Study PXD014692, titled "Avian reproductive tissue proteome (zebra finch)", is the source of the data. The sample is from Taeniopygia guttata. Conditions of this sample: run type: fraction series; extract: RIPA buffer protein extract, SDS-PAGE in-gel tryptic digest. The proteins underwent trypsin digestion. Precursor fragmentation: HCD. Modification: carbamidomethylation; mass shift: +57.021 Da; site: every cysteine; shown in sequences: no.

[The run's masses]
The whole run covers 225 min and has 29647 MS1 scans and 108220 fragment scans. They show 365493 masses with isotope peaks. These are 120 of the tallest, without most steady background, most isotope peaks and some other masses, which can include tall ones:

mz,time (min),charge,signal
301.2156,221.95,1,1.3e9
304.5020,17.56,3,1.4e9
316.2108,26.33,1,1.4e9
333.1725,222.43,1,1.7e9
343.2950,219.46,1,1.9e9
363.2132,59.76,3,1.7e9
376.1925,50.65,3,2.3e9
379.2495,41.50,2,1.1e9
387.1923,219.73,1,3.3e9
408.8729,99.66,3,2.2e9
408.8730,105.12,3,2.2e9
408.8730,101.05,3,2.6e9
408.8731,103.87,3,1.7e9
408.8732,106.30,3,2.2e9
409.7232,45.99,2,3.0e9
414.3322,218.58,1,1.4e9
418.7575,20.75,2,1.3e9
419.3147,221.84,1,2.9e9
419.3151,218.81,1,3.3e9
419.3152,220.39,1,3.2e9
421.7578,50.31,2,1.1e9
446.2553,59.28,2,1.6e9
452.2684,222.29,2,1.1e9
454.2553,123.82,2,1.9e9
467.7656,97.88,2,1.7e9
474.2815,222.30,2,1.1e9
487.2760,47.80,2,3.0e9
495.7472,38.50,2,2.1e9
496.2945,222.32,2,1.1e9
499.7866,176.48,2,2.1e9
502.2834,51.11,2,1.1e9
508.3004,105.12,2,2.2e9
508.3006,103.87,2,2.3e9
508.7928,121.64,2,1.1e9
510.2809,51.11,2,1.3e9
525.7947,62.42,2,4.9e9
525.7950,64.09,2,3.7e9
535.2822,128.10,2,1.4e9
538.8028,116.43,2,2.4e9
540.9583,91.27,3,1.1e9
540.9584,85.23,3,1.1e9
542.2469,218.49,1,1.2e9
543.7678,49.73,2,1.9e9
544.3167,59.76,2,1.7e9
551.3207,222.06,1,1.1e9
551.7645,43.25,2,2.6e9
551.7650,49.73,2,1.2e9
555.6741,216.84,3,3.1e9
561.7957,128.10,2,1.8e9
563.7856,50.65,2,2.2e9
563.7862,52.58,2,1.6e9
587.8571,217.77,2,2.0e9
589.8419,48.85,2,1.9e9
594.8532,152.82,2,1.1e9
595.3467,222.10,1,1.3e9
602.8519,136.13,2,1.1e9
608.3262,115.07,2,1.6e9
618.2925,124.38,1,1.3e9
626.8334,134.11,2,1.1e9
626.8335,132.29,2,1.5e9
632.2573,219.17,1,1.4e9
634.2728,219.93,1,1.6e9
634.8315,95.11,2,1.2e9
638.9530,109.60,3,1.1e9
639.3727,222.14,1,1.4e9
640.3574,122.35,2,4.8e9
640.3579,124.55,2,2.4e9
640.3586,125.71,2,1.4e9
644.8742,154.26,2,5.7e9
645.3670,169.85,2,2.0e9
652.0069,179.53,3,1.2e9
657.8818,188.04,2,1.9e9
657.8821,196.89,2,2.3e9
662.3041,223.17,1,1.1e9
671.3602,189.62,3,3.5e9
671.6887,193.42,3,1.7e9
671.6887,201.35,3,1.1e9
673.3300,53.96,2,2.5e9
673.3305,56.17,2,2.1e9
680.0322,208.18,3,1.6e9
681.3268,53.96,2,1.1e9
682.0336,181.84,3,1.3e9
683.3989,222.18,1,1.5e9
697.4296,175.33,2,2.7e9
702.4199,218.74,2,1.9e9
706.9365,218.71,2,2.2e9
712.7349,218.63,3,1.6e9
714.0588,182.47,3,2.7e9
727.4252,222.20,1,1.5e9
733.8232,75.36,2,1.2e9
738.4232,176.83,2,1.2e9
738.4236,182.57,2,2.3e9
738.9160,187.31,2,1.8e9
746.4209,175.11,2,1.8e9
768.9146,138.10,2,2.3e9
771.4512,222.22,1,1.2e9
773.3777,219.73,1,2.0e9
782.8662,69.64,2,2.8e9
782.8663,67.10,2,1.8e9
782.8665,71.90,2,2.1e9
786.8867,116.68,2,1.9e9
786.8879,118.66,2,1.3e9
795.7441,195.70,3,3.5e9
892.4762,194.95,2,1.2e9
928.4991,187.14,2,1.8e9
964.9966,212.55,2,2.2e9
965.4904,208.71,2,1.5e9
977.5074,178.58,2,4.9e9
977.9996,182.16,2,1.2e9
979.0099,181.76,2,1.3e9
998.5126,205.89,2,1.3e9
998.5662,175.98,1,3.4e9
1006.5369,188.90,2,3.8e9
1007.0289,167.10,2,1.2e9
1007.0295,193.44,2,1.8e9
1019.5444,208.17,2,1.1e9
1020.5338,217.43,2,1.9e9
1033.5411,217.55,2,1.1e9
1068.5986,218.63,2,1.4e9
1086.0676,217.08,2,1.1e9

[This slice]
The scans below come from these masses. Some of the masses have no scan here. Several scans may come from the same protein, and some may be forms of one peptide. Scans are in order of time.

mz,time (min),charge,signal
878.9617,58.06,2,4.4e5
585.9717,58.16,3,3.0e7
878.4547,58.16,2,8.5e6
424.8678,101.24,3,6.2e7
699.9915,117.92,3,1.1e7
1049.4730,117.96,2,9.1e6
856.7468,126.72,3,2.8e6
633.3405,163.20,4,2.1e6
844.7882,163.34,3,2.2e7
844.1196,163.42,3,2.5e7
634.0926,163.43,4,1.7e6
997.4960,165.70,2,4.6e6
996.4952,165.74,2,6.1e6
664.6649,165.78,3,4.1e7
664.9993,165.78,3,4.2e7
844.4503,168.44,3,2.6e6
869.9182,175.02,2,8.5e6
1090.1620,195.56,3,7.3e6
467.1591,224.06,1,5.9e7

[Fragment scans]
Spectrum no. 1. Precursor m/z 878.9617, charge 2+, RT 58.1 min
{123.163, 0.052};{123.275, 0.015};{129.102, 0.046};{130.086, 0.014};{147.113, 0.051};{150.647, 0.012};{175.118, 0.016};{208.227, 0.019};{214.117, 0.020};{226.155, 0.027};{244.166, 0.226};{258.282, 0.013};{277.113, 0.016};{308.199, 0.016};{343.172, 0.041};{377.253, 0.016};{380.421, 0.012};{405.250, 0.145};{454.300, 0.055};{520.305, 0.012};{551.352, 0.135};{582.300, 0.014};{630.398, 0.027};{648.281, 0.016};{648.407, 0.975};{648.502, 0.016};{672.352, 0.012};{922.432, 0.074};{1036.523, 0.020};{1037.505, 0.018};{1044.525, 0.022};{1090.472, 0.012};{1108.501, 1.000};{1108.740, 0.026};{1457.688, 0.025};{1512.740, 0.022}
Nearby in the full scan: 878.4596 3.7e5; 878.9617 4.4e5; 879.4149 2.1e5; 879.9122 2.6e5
Best hit: GERPAAPAGDADPPPLPK via the M+1 peak
Estimated probability: 90%
Source protein: Membrane-associated progesterone receptor component 1 (PGRMC1, A0A674HA47)
Annotated peaks: [(1108.501, "b12"), (648.407, "y6"), (244.166, "y2"), (405.250, "internal-PPPL"), (551.352, "y5"), (922.432, "b10"), (454.300, "y4"), (147.113, "y1"), (129.102, "y1-H2O"), (343.172, "b3"), (226.155, "y2-H2O"), (1512.740, "b16"), (308.199, "internal-PPL"), (582.300, "b6"), (130.086, "y1-NH3")]

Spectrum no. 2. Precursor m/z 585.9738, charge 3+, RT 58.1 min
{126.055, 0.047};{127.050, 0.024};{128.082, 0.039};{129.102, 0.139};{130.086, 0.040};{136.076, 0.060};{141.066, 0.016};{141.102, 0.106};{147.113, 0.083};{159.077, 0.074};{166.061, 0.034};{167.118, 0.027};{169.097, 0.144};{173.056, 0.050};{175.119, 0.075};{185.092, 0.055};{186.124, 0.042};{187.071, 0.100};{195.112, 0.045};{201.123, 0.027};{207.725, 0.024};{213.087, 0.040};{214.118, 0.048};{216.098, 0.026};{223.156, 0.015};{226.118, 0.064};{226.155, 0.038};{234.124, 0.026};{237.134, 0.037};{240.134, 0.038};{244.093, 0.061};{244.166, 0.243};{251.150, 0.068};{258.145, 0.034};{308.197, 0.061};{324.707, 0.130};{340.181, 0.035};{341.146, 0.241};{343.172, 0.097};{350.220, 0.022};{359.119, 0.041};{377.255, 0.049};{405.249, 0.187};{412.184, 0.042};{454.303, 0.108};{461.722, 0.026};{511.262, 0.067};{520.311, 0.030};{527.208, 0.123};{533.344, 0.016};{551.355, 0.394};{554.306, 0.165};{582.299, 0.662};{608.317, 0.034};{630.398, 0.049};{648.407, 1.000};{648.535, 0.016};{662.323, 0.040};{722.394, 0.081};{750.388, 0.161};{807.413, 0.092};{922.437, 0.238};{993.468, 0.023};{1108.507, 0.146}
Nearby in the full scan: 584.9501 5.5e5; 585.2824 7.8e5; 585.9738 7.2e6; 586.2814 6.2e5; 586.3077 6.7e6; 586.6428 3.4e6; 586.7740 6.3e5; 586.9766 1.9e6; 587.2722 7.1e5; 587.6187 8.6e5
Best hit: GERPAAPAGDADPPPLPK
Estimated probability: 99%
Source protein: Membrane-associated progesterone receptor component 1 (PGRMC1, A0A674HA47)
Annotated peaks: [(648.407, "y6"), (582.299, "b6"), (551.355, "y5"), (244.166, "y2"), (341.146, "internal-PAGD"), (922.437, "b10"), (405.249, "internal-PPPL"), (554.306, "a6"), (750.388, "b8"), (1108.507, "b12"), (169.097, "internal-PA"), (129.102, "y1-H2O"), (324.707, "y6^2+"), (527.208, "internal-PAGDAD"), (454.303, "y4"), (141.102, "internal-PA-CO"), (187.071, "b2"), (343.172, "b3"), (807.413, "b9"), (147.113, "y1"), (722.394, "a8"), (159.077, "a2"), (511.262, "b5"), (226.118, "internal-PAG"), (308.197, "internal-PPL"), (244.093, "internal-AGD"), (185.092, "internal-DP-CO"), (173.056, "internal-GD"), (195.112, "internal-PP"), (412.184, "internal-PAGDA"), (359.119, "internal-GDAD"), (130.086, "y1-NH3"), (662.323, "b7-NH3"), (213.087, "internal-DP"), (226.155, "y2-H2O"), (240.134, "internal-PAA"), (340.181, "b7^2+"), (167.118, "internal-PP-CO"), (461.722, "b10^2+"), (993.468, "b11")]

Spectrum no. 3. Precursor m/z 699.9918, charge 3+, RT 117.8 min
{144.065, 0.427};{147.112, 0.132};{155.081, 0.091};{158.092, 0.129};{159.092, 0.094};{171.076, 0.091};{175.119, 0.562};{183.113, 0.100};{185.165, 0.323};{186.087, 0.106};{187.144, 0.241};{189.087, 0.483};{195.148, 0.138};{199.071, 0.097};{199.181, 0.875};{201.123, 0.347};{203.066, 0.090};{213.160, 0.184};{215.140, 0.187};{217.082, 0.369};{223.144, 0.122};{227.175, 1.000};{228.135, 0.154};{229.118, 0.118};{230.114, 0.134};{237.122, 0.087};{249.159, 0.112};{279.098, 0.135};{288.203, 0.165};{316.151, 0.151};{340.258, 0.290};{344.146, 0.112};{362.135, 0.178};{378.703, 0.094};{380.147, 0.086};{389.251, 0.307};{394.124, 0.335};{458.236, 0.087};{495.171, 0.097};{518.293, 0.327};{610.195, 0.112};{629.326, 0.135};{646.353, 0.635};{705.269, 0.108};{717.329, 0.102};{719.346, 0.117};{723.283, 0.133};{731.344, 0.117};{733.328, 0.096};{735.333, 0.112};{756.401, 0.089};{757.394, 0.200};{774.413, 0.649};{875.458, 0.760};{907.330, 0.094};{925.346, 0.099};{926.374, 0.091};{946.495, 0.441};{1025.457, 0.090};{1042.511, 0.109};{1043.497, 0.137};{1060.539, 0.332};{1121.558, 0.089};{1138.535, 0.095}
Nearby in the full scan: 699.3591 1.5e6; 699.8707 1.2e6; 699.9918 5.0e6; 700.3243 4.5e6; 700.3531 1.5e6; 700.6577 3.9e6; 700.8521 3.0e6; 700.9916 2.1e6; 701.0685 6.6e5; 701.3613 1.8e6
Best hit: DTYDDLSDLNATQQETLR
Estimated probability: 99%
Source protein: Membrane-associated progesterone receptor component 1 (PGRMC1, A0A674HA47)
Annotated peaks: [(875.458, "y7"), (774.413, "y6"), (646.353, "y5"), (175.119, "y1"), (189.087, "a2"), (946.495, "y8"), (217.082, "b2"), (201.123, "internal-LS"), (394.124, "internal-YDD"), (1060.539, "y9"), (518.293, "y4"), (389.251, "y3"), (187.144, "internal-TL-CO"), (215.140, "internal-TL"), (362.135, "b3-H2O"), (288.203, "y2"), (228.135, "internal-LN"), (316.151, "internal-DLS"), (629.326, "y5-NH3"), (279.098, "internal-YD"), (230.114, "internal-TQ"), (723.283, "b6"), (158.092, "y1-NH3"), (229.118, "internal-DL"), (610.195, "b5"), (344.146, "internal-DDL"), (705.269, "b6-H2O"), (186.087, "internal-NA"), (183.113, "internal-LS-H2O"), (925.346, "b8"), (199.071, "b2-H2O"), (495.171, "b4"), (378.703, "y6-H2O^2+"), (907.330, "b8-H2O"), (203.066, "internal-SD"), (756.401, "y6-H2O"), (380.147, "b3")]

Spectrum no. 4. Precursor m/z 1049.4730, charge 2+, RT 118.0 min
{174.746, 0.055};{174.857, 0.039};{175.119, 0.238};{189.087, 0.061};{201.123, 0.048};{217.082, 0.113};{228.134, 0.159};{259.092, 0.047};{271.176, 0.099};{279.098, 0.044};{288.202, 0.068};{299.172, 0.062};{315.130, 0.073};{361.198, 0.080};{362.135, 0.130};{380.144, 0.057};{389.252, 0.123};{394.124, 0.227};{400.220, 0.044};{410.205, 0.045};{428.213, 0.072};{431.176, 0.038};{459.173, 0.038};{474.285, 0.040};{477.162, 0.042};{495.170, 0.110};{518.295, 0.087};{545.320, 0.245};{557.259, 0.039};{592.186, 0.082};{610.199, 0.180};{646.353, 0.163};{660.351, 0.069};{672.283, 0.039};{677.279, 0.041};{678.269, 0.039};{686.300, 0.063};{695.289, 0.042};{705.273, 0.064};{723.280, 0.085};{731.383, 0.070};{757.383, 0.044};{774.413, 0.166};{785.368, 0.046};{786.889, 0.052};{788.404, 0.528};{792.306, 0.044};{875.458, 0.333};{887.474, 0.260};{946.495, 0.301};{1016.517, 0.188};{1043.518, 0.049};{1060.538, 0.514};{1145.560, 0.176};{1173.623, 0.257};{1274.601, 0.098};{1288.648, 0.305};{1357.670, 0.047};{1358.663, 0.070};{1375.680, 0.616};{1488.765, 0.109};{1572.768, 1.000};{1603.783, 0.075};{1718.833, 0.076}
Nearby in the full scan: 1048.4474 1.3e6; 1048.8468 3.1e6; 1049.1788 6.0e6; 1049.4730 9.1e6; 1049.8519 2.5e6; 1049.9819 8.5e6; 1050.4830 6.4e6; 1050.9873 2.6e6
The same neutral mass as scan 3, in a different charge state and at about the same time. The peaks in common include scan 3's y2, y3, y4, y5, y6, y7, y8 and y9.
Best hit: DTYDDLSDLNATQQETLR
Estimated probability: 90%
Source protein: Membrane-associated progesterone receptor component 1 (PGRMC1, A0A674HA47)
Annotated peaks: [(1375.680, "y12"), (1060.538, "y9"), (875.458, "y7"), (1288.648, "y11"), (946.495, "y8"), (1173.623, "y10"), (175.119, "y1"), (394.124, "internal-YDD"), (610.199, "b5"), (774.413, "y6"), (646.353, "y5"), (228.134, "internal-LN"), (362.135, "b3-H2O"), (389.252, "y3"), (217.082, "b2"), (495.170, "b4"), (1488.765, "y13"), (271.176, "y2-NH3"), (518.295, "y4"), (723.280, "b6"), (592.186, "b5-H2O"), (1718.833, "y15"), (1603.783, "y14"), (1358.663, "y12-NH3"), (288.202, "y2"), (705.273, "b6-H2O"), (299.172, "internal-LNA"), (189.087, "a2"), (380.144, "b3"), (1043.518, "y9-NH3"), (201.123, "internal-LS"), (1357.670, "y12-H2O"), (400.220, "internal-LNAT"), (757.383, "y6-NH3"), (279.098, "internal-YD"), (792.306, "b7-H2O"), (695.289, "a6"), (477.162, "b4-H2O"), (431.176, "internal-DDLS")]

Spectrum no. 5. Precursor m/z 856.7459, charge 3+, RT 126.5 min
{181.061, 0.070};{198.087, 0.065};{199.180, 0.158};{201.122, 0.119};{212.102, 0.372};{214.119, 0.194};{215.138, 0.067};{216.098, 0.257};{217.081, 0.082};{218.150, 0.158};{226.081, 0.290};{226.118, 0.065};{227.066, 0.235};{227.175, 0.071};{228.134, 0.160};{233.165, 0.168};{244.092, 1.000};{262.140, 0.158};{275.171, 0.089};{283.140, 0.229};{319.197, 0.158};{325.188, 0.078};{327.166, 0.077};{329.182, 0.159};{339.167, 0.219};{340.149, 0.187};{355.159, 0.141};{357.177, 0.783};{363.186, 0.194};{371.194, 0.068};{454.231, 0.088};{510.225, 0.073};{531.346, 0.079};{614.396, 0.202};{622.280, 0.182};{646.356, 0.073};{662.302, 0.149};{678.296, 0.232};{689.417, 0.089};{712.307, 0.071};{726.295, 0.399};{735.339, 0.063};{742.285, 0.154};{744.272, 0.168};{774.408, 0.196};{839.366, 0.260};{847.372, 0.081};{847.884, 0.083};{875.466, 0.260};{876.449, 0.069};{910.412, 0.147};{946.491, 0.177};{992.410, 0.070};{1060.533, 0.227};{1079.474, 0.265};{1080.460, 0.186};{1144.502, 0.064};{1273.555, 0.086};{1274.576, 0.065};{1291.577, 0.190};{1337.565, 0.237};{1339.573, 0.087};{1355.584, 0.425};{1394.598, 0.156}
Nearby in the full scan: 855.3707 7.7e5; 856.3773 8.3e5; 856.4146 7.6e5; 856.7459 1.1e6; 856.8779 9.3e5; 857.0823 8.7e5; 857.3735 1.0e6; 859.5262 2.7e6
Best hit: EALRDTYDDLSDLNATQQETLR via the M+1 peak
Estimated probability: 90%
Source protein: Membrane-associated progesterone receptor component 1 (PGRMC1, A0A674HA47)
Annotated peaks: [(1079.474, "b9"), (875.466, "y7"), (1060.533, "y9"), (774.408, "y6"), (946.491, "y8"), (1394.598, "b12"), (646.356, "y5")]

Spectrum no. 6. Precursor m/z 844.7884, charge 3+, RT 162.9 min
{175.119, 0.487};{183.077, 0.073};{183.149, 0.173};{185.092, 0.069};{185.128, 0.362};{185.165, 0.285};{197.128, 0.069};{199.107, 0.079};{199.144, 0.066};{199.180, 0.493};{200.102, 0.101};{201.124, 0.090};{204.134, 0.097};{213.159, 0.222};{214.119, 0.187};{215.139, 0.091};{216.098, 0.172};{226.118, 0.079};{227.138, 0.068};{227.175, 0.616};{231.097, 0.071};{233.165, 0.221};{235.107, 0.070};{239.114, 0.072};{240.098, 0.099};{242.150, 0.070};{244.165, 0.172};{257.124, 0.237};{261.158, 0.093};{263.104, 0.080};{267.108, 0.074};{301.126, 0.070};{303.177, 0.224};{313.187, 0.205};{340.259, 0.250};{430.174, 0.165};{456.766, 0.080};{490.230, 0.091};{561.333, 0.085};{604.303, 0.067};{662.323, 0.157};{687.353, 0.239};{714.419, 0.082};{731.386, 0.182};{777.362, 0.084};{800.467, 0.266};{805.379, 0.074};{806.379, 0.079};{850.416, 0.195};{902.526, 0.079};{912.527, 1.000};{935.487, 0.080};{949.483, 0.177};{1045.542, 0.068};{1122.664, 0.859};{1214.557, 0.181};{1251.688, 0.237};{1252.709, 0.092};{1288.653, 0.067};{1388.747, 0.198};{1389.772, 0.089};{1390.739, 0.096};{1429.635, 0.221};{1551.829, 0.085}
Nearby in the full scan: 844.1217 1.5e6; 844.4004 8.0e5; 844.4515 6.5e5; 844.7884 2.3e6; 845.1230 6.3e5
Best hit: LAQQYYLVYHEPIPTAQLVQR via the M+2 peak
Estimated probability: 99%
Source protein: Proteasome subunit alpha type (PSMA2, B5G154)
Annotated peaks: [(912.527, "y8"), (1122.664, "y10"), (175.119, "y1"), (185.128, "b2"), (1251.688, "y11"), (303.177, "y2"), (313.187, "b3"), (1388.747, "y12"), (430.174, "internal-YHE"), (1551.829, "y13"), (714.419, "y6"), (456.766, "y8^2+"), (935.487, "b16-H2O^2+"), (1045.542, "y17^2+"), (604.303, "b5")]

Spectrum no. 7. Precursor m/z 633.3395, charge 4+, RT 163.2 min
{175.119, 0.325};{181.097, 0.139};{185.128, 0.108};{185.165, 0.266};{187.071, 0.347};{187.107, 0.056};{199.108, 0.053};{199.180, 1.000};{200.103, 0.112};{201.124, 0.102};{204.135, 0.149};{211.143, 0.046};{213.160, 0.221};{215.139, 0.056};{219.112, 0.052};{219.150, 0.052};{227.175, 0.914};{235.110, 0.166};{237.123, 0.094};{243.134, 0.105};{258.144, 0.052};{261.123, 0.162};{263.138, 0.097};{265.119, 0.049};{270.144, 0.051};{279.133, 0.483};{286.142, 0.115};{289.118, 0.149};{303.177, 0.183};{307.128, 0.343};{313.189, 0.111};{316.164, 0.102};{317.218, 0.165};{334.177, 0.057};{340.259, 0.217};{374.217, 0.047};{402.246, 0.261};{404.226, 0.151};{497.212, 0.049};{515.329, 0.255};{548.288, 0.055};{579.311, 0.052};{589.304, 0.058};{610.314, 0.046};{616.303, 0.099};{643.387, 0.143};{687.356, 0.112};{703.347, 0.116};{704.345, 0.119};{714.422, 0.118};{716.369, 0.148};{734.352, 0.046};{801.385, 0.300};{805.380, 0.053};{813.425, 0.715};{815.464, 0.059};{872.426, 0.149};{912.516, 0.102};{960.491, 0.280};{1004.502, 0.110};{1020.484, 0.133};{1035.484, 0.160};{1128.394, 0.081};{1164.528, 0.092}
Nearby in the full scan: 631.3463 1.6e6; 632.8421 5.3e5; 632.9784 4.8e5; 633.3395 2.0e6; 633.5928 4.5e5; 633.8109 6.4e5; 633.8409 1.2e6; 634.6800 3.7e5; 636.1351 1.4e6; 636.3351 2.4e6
Best hit: LAQQYYLVYHEPIPTAQLVQR
Estimated probability: 99%
Source protein: Proteasome subunit alpha type (PSMA2, B5G154)
Annotated peaks: [(175.119, "y1"), (402.246, "y3"), (515.329, "y4"), (303.177, "y2"), (643.387, "y5"), (714.422, "y6"), (313.189, "b3"), (185.128, "b2"), (912.516, "y8"), (815.464, "y7")]

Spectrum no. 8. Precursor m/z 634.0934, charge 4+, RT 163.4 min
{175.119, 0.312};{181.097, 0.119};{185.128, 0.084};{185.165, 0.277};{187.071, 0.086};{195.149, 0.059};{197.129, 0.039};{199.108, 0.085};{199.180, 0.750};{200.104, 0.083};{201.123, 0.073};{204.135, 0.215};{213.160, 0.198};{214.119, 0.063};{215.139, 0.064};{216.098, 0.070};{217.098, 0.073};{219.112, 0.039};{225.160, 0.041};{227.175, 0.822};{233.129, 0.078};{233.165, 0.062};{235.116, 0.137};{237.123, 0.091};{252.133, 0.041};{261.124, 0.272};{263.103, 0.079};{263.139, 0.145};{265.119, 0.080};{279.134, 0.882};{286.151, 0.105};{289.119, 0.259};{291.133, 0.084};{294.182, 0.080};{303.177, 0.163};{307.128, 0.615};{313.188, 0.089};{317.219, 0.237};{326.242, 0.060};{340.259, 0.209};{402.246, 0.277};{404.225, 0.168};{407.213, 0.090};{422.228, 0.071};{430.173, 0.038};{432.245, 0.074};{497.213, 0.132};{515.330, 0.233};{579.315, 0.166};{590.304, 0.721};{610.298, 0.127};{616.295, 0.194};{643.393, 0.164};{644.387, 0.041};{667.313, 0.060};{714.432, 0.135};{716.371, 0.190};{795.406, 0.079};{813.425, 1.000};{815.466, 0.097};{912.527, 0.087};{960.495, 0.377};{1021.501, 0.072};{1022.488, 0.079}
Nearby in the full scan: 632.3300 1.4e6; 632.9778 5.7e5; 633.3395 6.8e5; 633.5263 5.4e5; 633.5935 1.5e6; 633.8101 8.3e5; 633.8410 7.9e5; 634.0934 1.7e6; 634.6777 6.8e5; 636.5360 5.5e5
Best hit: LAQQYYLVYHEPIPTAQLVQR via the M+3 peak
Estimated probability: 90%
Source protein: Proteasome subunit alpha type (PSMA2, B5G154)
Annotated peaks: [(175.119, "y1"), (402.246, "y3"), (515.330, "y4"), (643.393, "y5"), (303.177, "y2"), (714.432, "y6"), (286.151, "y2-NH3"), (815.466, "y7"), (313.188, "b3"), (912.527, "y8"), (185.128, "b2")]

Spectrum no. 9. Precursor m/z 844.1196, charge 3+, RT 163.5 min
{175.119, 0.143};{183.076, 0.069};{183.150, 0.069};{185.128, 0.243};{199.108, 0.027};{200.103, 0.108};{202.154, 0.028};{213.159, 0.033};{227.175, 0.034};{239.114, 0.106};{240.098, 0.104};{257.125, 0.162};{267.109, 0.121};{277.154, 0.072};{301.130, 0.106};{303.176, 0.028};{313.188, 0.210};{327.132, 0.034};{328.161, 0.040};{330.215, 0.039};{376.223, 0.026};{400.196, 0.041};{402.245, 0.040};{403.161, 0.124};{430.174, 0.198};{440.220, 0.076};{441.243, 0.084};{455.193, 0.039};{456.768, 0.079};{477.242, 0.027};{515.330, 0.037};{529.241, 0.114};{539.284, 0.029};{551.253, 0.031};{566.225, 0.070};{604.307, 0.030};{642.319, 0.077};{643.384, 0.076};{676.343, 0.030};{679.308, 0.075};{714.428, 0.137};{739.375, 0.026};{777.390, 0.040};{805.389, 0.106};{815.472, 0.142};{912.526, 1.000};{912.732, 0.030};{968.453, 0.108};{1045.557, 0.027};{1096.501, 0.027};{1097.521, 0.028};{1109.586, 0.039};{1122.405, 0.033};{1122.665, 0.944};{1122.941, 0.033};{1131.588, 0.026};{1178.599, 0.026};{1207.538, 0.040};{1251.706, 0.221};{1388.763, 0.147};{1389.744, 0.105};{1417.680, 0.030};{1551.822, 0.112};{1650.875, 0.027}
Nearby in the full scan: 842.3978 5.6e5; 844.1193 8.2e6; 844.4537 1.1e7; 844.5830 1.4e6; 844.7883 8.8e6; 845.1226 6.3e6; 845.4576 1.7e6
The same neutral mass as scan 7, in a different charge state and at about the same time. Shared peaks include scan 7's y1, y2, y3, y4, y5, y6, y7 and y8.
Best hit: LAQQYYLVYHEPIPTAQLVQR
Estimated probability: 99%
Source protein: Proteasome subunit alpha type (PSMA2, B5G154)
Annotated peaks: [(912.526, "y8"), (1122.665, "y10"), (185.128, "b2"), (1251.706, "y11"), (313.188, "b3"), (430.174, "internal-YHE"), (257.125, "internal-QQ"), (1388.763, "y12"), (175.119, "y1"), (815.472, "y7"), (714.428, "y6"), (267.109, "internal-HE"), (529.241, "internal-VYHE"), (1551.822, "y13"), (200.103, "internal-AQ"), (301.130, "internal-YH"), (239.114, "internal-HE-CO"), (441.243, "b4"), (456.768, "y8^2+"), (643.384, "y5"), (440.220, "internal-YYL"), (277.154, "internal-YL"), (400.196, "internal-VYH"), (402.245, "y3"), (328.161, "internal-AQQ"), (455.193, "internal-QYY"), (1109.586, "y18^2+"), (515.330, "y4"), (327.132, "internal-YY"), (213.159, "internal-LV"), (604.307, "b5"), (539.284, "internal-YYLV"), (303.176, "y2"), (477.242, "internal-HEPI"), (1045.557, "y17^2+"), (1650.875, "y14"), (199.108, "internal-PT"), (1178.599, "b20^2+"), (376.223, "internal-YLV")]

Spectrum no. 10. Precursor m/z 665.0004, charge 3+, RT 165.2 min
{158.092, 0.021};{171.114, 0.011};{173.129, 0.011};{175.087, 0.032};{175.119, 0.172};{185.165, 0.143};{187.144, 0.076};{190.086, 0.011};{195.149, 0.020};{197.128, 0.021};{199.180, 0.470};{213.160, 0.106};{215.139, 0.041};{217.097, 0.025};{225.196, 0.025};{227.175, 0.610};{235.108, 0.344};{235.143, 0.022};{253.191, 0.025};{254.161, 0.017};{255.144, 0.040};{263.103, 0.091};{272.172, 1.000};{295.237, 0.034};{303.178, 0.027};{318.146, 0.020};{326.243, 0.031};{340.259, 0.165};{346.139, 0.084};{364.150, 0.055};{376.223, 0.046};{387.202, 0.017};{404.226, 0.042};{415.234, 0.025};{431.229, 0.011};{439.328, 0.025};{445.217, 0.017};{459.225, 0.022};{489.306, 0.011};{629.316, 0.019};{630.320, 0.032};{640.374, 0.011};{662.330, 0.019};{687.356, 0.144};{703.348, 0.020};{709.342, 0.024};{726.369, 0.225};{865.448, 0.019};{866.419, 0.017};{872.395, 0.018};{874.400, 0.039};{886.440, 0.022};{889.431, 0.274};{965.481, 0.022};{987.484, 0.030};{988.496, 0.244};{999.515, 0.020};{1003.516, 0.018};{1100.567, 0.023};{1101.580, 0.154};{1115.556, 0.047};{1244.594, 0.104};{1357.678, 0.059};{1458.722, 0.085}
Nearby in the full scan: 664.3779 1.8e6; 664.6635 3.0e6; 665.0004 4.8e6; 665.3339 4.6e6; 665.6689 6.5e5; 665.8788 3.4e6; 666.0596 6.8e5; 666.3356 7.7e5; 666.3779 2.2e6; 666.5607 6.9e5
Best hit: DFTLEQLRPFDGVSDPR via the M+1 peak
Estimated probability: 99%
Source protein: Membrane-associated progesterone receptor component 1 (PGRMC1, A0A674HA47)
Annotated peaks: [(272.172, "y2"), (235.108, "a2"), (175.119, "y1"), (1101.580, "b9 iso1"), (263.103, "b2"), (346.139, "b3-H2O"), (364.150, "b3"), (255.144, "y2-NH3"), (874.400, "y8-H2O"), (630.320, "y6"), (1100.567, "b9"), (459.225, "b4-H2O"), (158.092, "y1-NH3"), (865.448, "y15^2+"), (1003.516, "b8"), (387.202, "y3"), (254.161, "y2-H2O")]

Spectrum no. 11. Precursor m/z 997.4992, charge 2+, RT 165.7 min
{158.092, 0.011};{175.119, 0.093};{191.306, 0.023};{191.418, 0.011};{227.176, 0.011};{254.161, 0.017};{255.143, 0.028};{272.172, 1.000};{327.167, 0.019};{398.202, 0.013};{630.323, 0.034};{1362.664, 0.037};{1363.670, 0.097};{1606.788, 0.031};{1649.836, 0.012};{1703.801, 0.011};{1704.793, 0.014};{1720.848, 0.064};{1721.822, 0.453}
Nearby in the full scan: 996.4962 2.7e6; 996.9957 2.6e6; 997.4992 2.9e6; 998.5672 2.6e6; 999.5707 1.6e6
Best hit: DFTLEQ[Deamidated]LRPFDGVSDPR via the M+1 peak
Estimated probability: 50%
Next best: DFTLEQLRPFDGVSDPR via the M+2 peak (confidence 40%)
Deamidation and a 13C precursor both add about 1 Da.
Source protein: Membrane-associated progesterone receptor component 1 (PGRMC1, A0A674HA47)
Annotated peaks for the leading candidate: [(272.172, "y2"), (1721.822, "b15"), (1363.670, "b11"), (175.119, "y1"), (630.323, "y6"), (1606.788, "b14"), (255.143, "y2-NH3"), (254.161, "y2-H2O"), (1704.793, "b15-NH3"), (1703.801, "b15-H2O"), (158.092, "y1-NH3")]

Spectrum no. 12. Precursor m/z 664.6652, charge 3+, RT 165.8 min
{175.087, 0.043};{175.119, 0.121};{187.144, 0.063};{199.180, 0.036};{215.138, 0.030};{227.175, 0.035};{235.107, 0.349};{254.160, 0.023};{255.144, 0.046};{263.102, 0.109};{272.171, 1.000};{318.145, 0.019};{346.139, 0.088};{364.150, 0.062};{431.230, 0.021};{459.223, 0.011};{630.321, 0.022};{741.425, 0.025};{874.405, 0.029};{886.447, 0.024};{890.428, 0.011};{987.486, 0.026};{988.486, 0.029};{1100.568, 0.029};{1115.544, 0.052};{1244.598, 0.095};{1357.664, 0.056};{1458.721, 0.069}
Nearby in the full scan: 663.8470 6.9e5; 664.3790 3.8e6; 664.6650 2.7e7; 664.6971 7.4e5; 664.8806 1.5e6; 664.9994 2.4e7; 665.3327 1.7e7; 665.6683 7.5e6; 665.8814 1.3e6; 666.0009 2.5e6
Best hit: DFTLEQLRPFDGVSDPR
Estimated probability: 90%
Source protein: Membrane-associated progesterone receptor component 1 (PGRMC1, A0A674HA47)
Annotated peaks: [(272.171, "y2"), (235.107, "a2"), (175.119, "y1"), (263.102, "b2"), (346.139, "b3-H2O"), (187.144, "internal-TL-CO"), (364.150, "b3"), (255.144, "y2-NH3"), (215.138, "internal-TL"), (874.405, "y8-H2O"), (1100.568, "b9"), (254.160, "y2-H2O"), (630.321, "y6"), (459.223, "b4-H2O")]

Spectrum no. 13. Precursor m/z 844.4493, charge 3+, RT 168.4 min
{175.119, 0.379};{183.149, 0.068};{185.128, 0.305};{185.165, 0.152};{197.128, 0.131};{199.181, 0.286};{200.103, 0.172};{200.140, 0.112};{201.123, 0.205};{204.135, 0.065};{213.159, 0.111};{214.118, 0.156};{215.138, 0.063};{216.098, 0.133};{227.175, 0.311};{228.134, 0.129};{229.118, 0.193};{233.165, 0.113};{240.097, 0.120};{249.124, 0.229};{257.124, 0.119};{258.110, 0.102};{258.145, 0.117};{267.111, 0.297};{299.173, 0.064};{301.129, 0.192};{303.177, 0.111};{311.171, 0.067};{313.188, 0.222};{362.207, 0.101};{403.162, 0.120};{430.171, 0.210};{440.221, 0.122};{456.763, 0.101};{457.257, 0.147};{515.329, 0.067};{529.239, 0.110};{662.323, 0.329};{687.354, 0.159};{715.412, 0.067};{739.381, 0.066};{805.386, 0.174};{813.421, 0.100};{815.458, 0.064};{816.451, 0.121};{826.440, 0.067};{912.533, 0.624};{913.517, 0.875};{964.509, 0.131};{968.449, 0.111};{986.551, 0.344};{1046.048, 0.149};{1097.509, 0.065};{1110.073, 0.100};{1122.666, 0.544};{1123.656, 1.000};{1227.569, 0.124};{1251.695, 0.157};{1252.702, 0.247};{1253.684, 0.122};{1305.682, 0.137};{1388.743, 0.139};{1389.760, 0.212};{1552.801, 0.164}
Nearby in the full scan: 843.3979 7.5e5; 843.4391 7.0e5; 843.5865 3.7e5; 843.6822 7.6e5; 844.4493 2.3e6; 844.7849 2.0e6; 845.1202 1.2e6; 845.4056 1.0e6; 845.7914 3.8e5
Against scan 9, the neutral mass is about 0.99 Da heavier. The peaks in common include that scan's b2, b3, y1, y2 and y4. Shifted by that mass, divided by the ion's charge: that scan's y6 to 715.412, y7 to 816.451, y8 to 913.517, y8^2+ to 457.257, y10 to 1123.656.
Best hit: LAQQYYLVYHEPIPTAQ[Deamidated]LVQR
Estimated probability: 95%
Source protein: Proteasome subunit alpha type (PSMA2, B5G154)
Annotated peaks: [(1123.656, "y10"), (913.517, "y8"), (175.119, "y1"), (185.128, "b2"), (1252.702, "y11"), (313.188, "b3"), (1389.760, "y12"), (430.171, "internal-YHE"), (1552.801, "y13"), (1046.048, "y17^2+"), (457.257, "y8^2+"), (964.509, "y16^2+"), (440.221, "internal-YYL"), (816.451, "y7"), (303.177, "y2"), (529.239, "internal-VYHE"), (1110.073, "y18^2+"), (715.412, "y6"), (515.329, "y4"), (826.440, "y14^2+")]

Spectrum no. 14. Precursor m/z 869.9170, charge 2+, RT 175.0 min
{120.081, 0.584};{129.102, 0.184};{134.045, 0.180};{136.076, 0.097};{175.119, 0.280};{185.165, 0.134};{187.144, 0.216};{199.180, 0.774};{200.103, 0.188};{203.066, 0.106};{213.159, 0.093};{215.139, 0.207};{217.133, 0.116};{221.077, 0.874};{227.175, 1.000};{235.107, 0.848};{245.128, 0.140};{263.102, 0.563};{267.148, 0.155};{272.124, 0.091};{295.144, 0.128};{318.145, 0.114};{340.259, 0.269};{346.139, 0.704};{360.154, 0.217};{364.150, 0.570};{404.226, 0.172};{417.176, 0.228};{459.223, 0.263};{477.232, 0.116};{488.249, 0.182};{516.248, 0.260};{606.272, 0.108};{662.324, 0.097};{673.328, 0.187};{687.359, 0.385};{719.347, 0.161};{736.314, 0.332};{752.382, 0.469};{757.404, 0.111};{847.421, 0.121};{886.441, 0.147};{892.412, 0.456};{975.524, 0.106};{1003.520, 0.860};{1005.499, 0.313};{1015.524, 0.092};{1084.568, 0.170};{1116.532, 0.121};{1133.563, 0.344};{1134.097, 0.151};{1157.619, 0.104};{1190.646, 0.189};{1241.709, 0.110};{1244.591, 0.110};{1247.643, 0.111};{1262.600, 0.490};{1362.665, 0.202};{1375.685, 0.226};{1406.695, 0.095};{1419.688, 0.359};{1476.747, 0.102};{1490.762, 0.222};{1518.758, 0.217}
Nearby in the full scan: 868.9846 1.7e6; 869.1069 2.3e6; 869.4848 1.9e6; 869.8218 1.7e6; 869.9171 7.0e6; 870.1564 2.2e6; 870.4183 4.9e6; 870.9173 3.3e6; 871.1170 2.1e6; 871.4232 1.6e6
Relative to scan 12, the neutral mass is about 253.15 Da lighter. Shared peaks include that scan's b2 and b3. Moved by the same mass: scan 12's b9 to 847.421 (b7 here).
Best hit: DFTLEQLRPFDGVSD
Estimated probability: 99%
Source protein: Membrane-associated progesterone receptor component 1 (PGRMC1, A0A674HA47)
Annotated peaks: [(221.077, "y2"), (1003.520, "b8"), (235.107, "a2"), (346.139, "b3-H2O"), (120.081, "immonium F"), (364.150, "b3"), (263.102, "b2"), (1262.600, "y11"), (892.412, "y8"), (1419.688, "b12"), (1133.563, "y10"), (736.314, "y7"), (1005.499, "y9"), (459.223, "b4-H2O"), (516.248, "internal-PFDGV"), (417.176, "internal-PFDG"), (1375.685, "y12"), (1490.762, "a13"), (1518.758, "b13"), (360.154, "internal-PFD"), (187.144, "internal-TL-CO"), (215.139, "internal-TL"), (1362.665, "b11"), (673.328, "b11-NH3^2+"), (134.045, "y1"), (245.128, "internal-PF"), (1116.532, "y10-NH3"), (847.421, "b7"), (217.133, "internal-PF-CO"), (477.232, "b4"), (1247.643, "b10"), (1244.591, "y11-H2O"), (606.272, "b5"), (975.524, "a8"), (203.066, "y2-H2O"), (272.124, "internal-DGV")]

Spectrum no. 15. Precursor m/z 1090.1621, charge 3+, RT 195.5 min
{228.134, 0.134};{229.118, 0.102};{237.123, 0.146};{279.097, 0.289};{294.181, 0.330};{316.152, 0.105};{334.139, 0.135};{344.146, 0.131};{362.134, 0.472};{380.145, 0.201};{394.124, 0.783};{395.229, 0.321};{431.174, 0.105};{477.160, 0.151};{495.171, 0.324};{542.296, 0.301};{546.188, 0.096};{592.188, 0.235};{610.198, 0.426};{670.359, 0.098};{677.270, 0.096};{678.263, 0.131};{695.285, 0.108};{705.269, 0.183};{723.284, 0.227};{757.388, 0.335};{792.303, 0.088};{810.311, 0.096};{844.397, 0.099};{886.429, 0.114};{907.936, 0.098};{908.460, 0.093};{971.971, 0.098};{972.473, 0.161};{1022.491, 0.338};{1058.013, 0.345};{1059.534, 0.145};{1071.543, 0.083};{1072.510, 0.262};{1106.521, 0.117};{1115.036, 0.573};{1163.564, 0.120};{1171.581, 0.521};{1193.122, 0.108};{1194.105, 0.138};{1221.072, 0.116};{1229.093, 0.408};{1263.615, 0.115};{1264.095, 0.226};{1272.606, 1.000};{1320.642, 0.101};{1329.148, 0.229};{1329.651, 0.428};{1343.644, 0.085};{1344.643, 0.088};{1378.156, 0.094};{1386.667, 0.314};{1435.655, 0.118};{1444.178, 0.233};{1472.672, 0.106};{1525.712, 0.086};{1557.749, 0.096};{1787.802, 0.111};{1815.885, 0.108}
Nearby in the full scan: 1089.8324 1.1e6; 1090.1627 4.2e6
Best hit: DTYDDLSDLNATQQETLRDWESQFTFK via the M+2 peak
Estimated probability: 99%
Source protein: Membrane-associated progesterone receptor component 1 (PGRMC1, A0A674HA47)
Annotated peaks: [(1272.606, "y21^2+"), (394.124, "internal-YDD"), (1115.036, "y18^2+"), (1171.581, "y19^2+"), (362.134, "b3-H2O"), (1329.651, "y22^2+ iso1"), (610.198, "b5"), (1229.093, "y20^2+"), (1058.013, "y17^2+"), (1022.491, "y16^2+"), (757.388, "y6"), (294.181, "y2"), (495.171, "b4"), (395.229, "y3"), (1386.667, "y23^2+"), (542.296, "y4"), (279.097, "internal-YD"), (1072.510, "y8"), (592.188, "b5-H2O"), (1444.178, "y24^2+"), (1329.148, "y22^2+"), (723.284, "b6"), (1264.095, "y21-NH3^2+"), (380.145, "b3"), (705.269, "b6-H2O"), (972.473, "y15^2+ iso1"), (477.160, "b4-H2O"), (228.134, "internal-LN"), (344.146, "internal-DDL"), (1435.655, "y24-NH3^2+"), (1106.521, "y18-NH3^2+"), (1263.615, "y21-H2O^2+"), (886.429, "y7"), (695.285, "a6"), (431.174, "internal-DDLS"), (316.152, "internal-DLS"), (229.118, "internal-DL"), (1320.642, "y22-NH3^2+"), (907.936, "y14^2+"), (670.359, "y5"), (971.971, "y15^2+"), (810.311, "b7"), (1557.749, "y12"), (1378.156, "y23-NH3^2+"), (1344.643, "y10 iso1"), (792.303, "b7-H2O"), (1525.712, "y25^2+"), (1343.644, "y10")]

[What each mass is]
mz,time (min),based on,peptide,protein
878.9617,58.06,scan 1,GERPAAPAGDADPPPLPK via the M+1 peak,PGRMC1
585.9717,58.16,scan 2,GERPAAPAGDADPPPLPK,PGRMC1
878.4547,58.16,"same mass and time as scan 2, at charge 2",GERPAAPAGDADPPPLPK,PGRMC1
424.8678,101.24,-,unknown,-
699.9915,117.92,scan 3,DTYDDLSDLNATQQETLR,PGRMC1
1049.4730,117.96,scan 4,DTYDDLSDLNATQQETLR,PGRMC1
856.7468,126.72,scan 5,EALRDTYDDLSDLNATQQETLR via the M+1 peak,PGRMC1
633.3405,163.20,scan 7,LAQQYYLVYHEPIPTAQLVQR,PSMA2
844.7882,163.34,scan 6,LAQQYYLVYHEPIPTAQLVQR via the M+2 peak,PSMA2
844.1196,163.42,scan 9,LAQQYYLVYHEPIPTAQLVQR,PSMA2
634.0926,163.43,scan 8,LAQQYYLVYHEPIPTAQLVQR via the M+3 peak,PSMA2
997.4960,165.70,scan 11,DFTLEQ[Deamidated]LRPFDGVSDPR via the M+1 peak (uncertain),PGRMC1
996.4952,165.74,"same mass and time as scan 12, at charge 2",DFTLEQLRPFDGVSDPR,PGRMC1
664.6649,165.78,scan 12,DFTLEQLRPFDGVSDPR,PGRMC1
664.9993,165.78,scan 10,DFTLEQLRPFDGVSDPR via the M+1 peak,PGRMC1
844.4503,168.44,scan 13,LAQQYYLVYHEPIPTAQ[Deamidated]LVQR,PSMA2
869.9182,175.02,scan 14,DFTLEQLRPFDGVSD,PGRMC1
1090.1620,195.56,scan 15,DTYDDLSDLNATQQETLRDWESQFTFK via the M+2 peak,PGRMC1
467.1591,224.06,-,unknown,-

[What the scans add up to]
- Scans 1, 2, 3, 4, 5, 10, 11, 12, 14 and 15: 6 peptides of Membrane-associated progesterone receptor component 1 (PGRMC1, A0A674HA47). These scans cover residues 48-65, 70-86 and 131-161 of its 192 residues.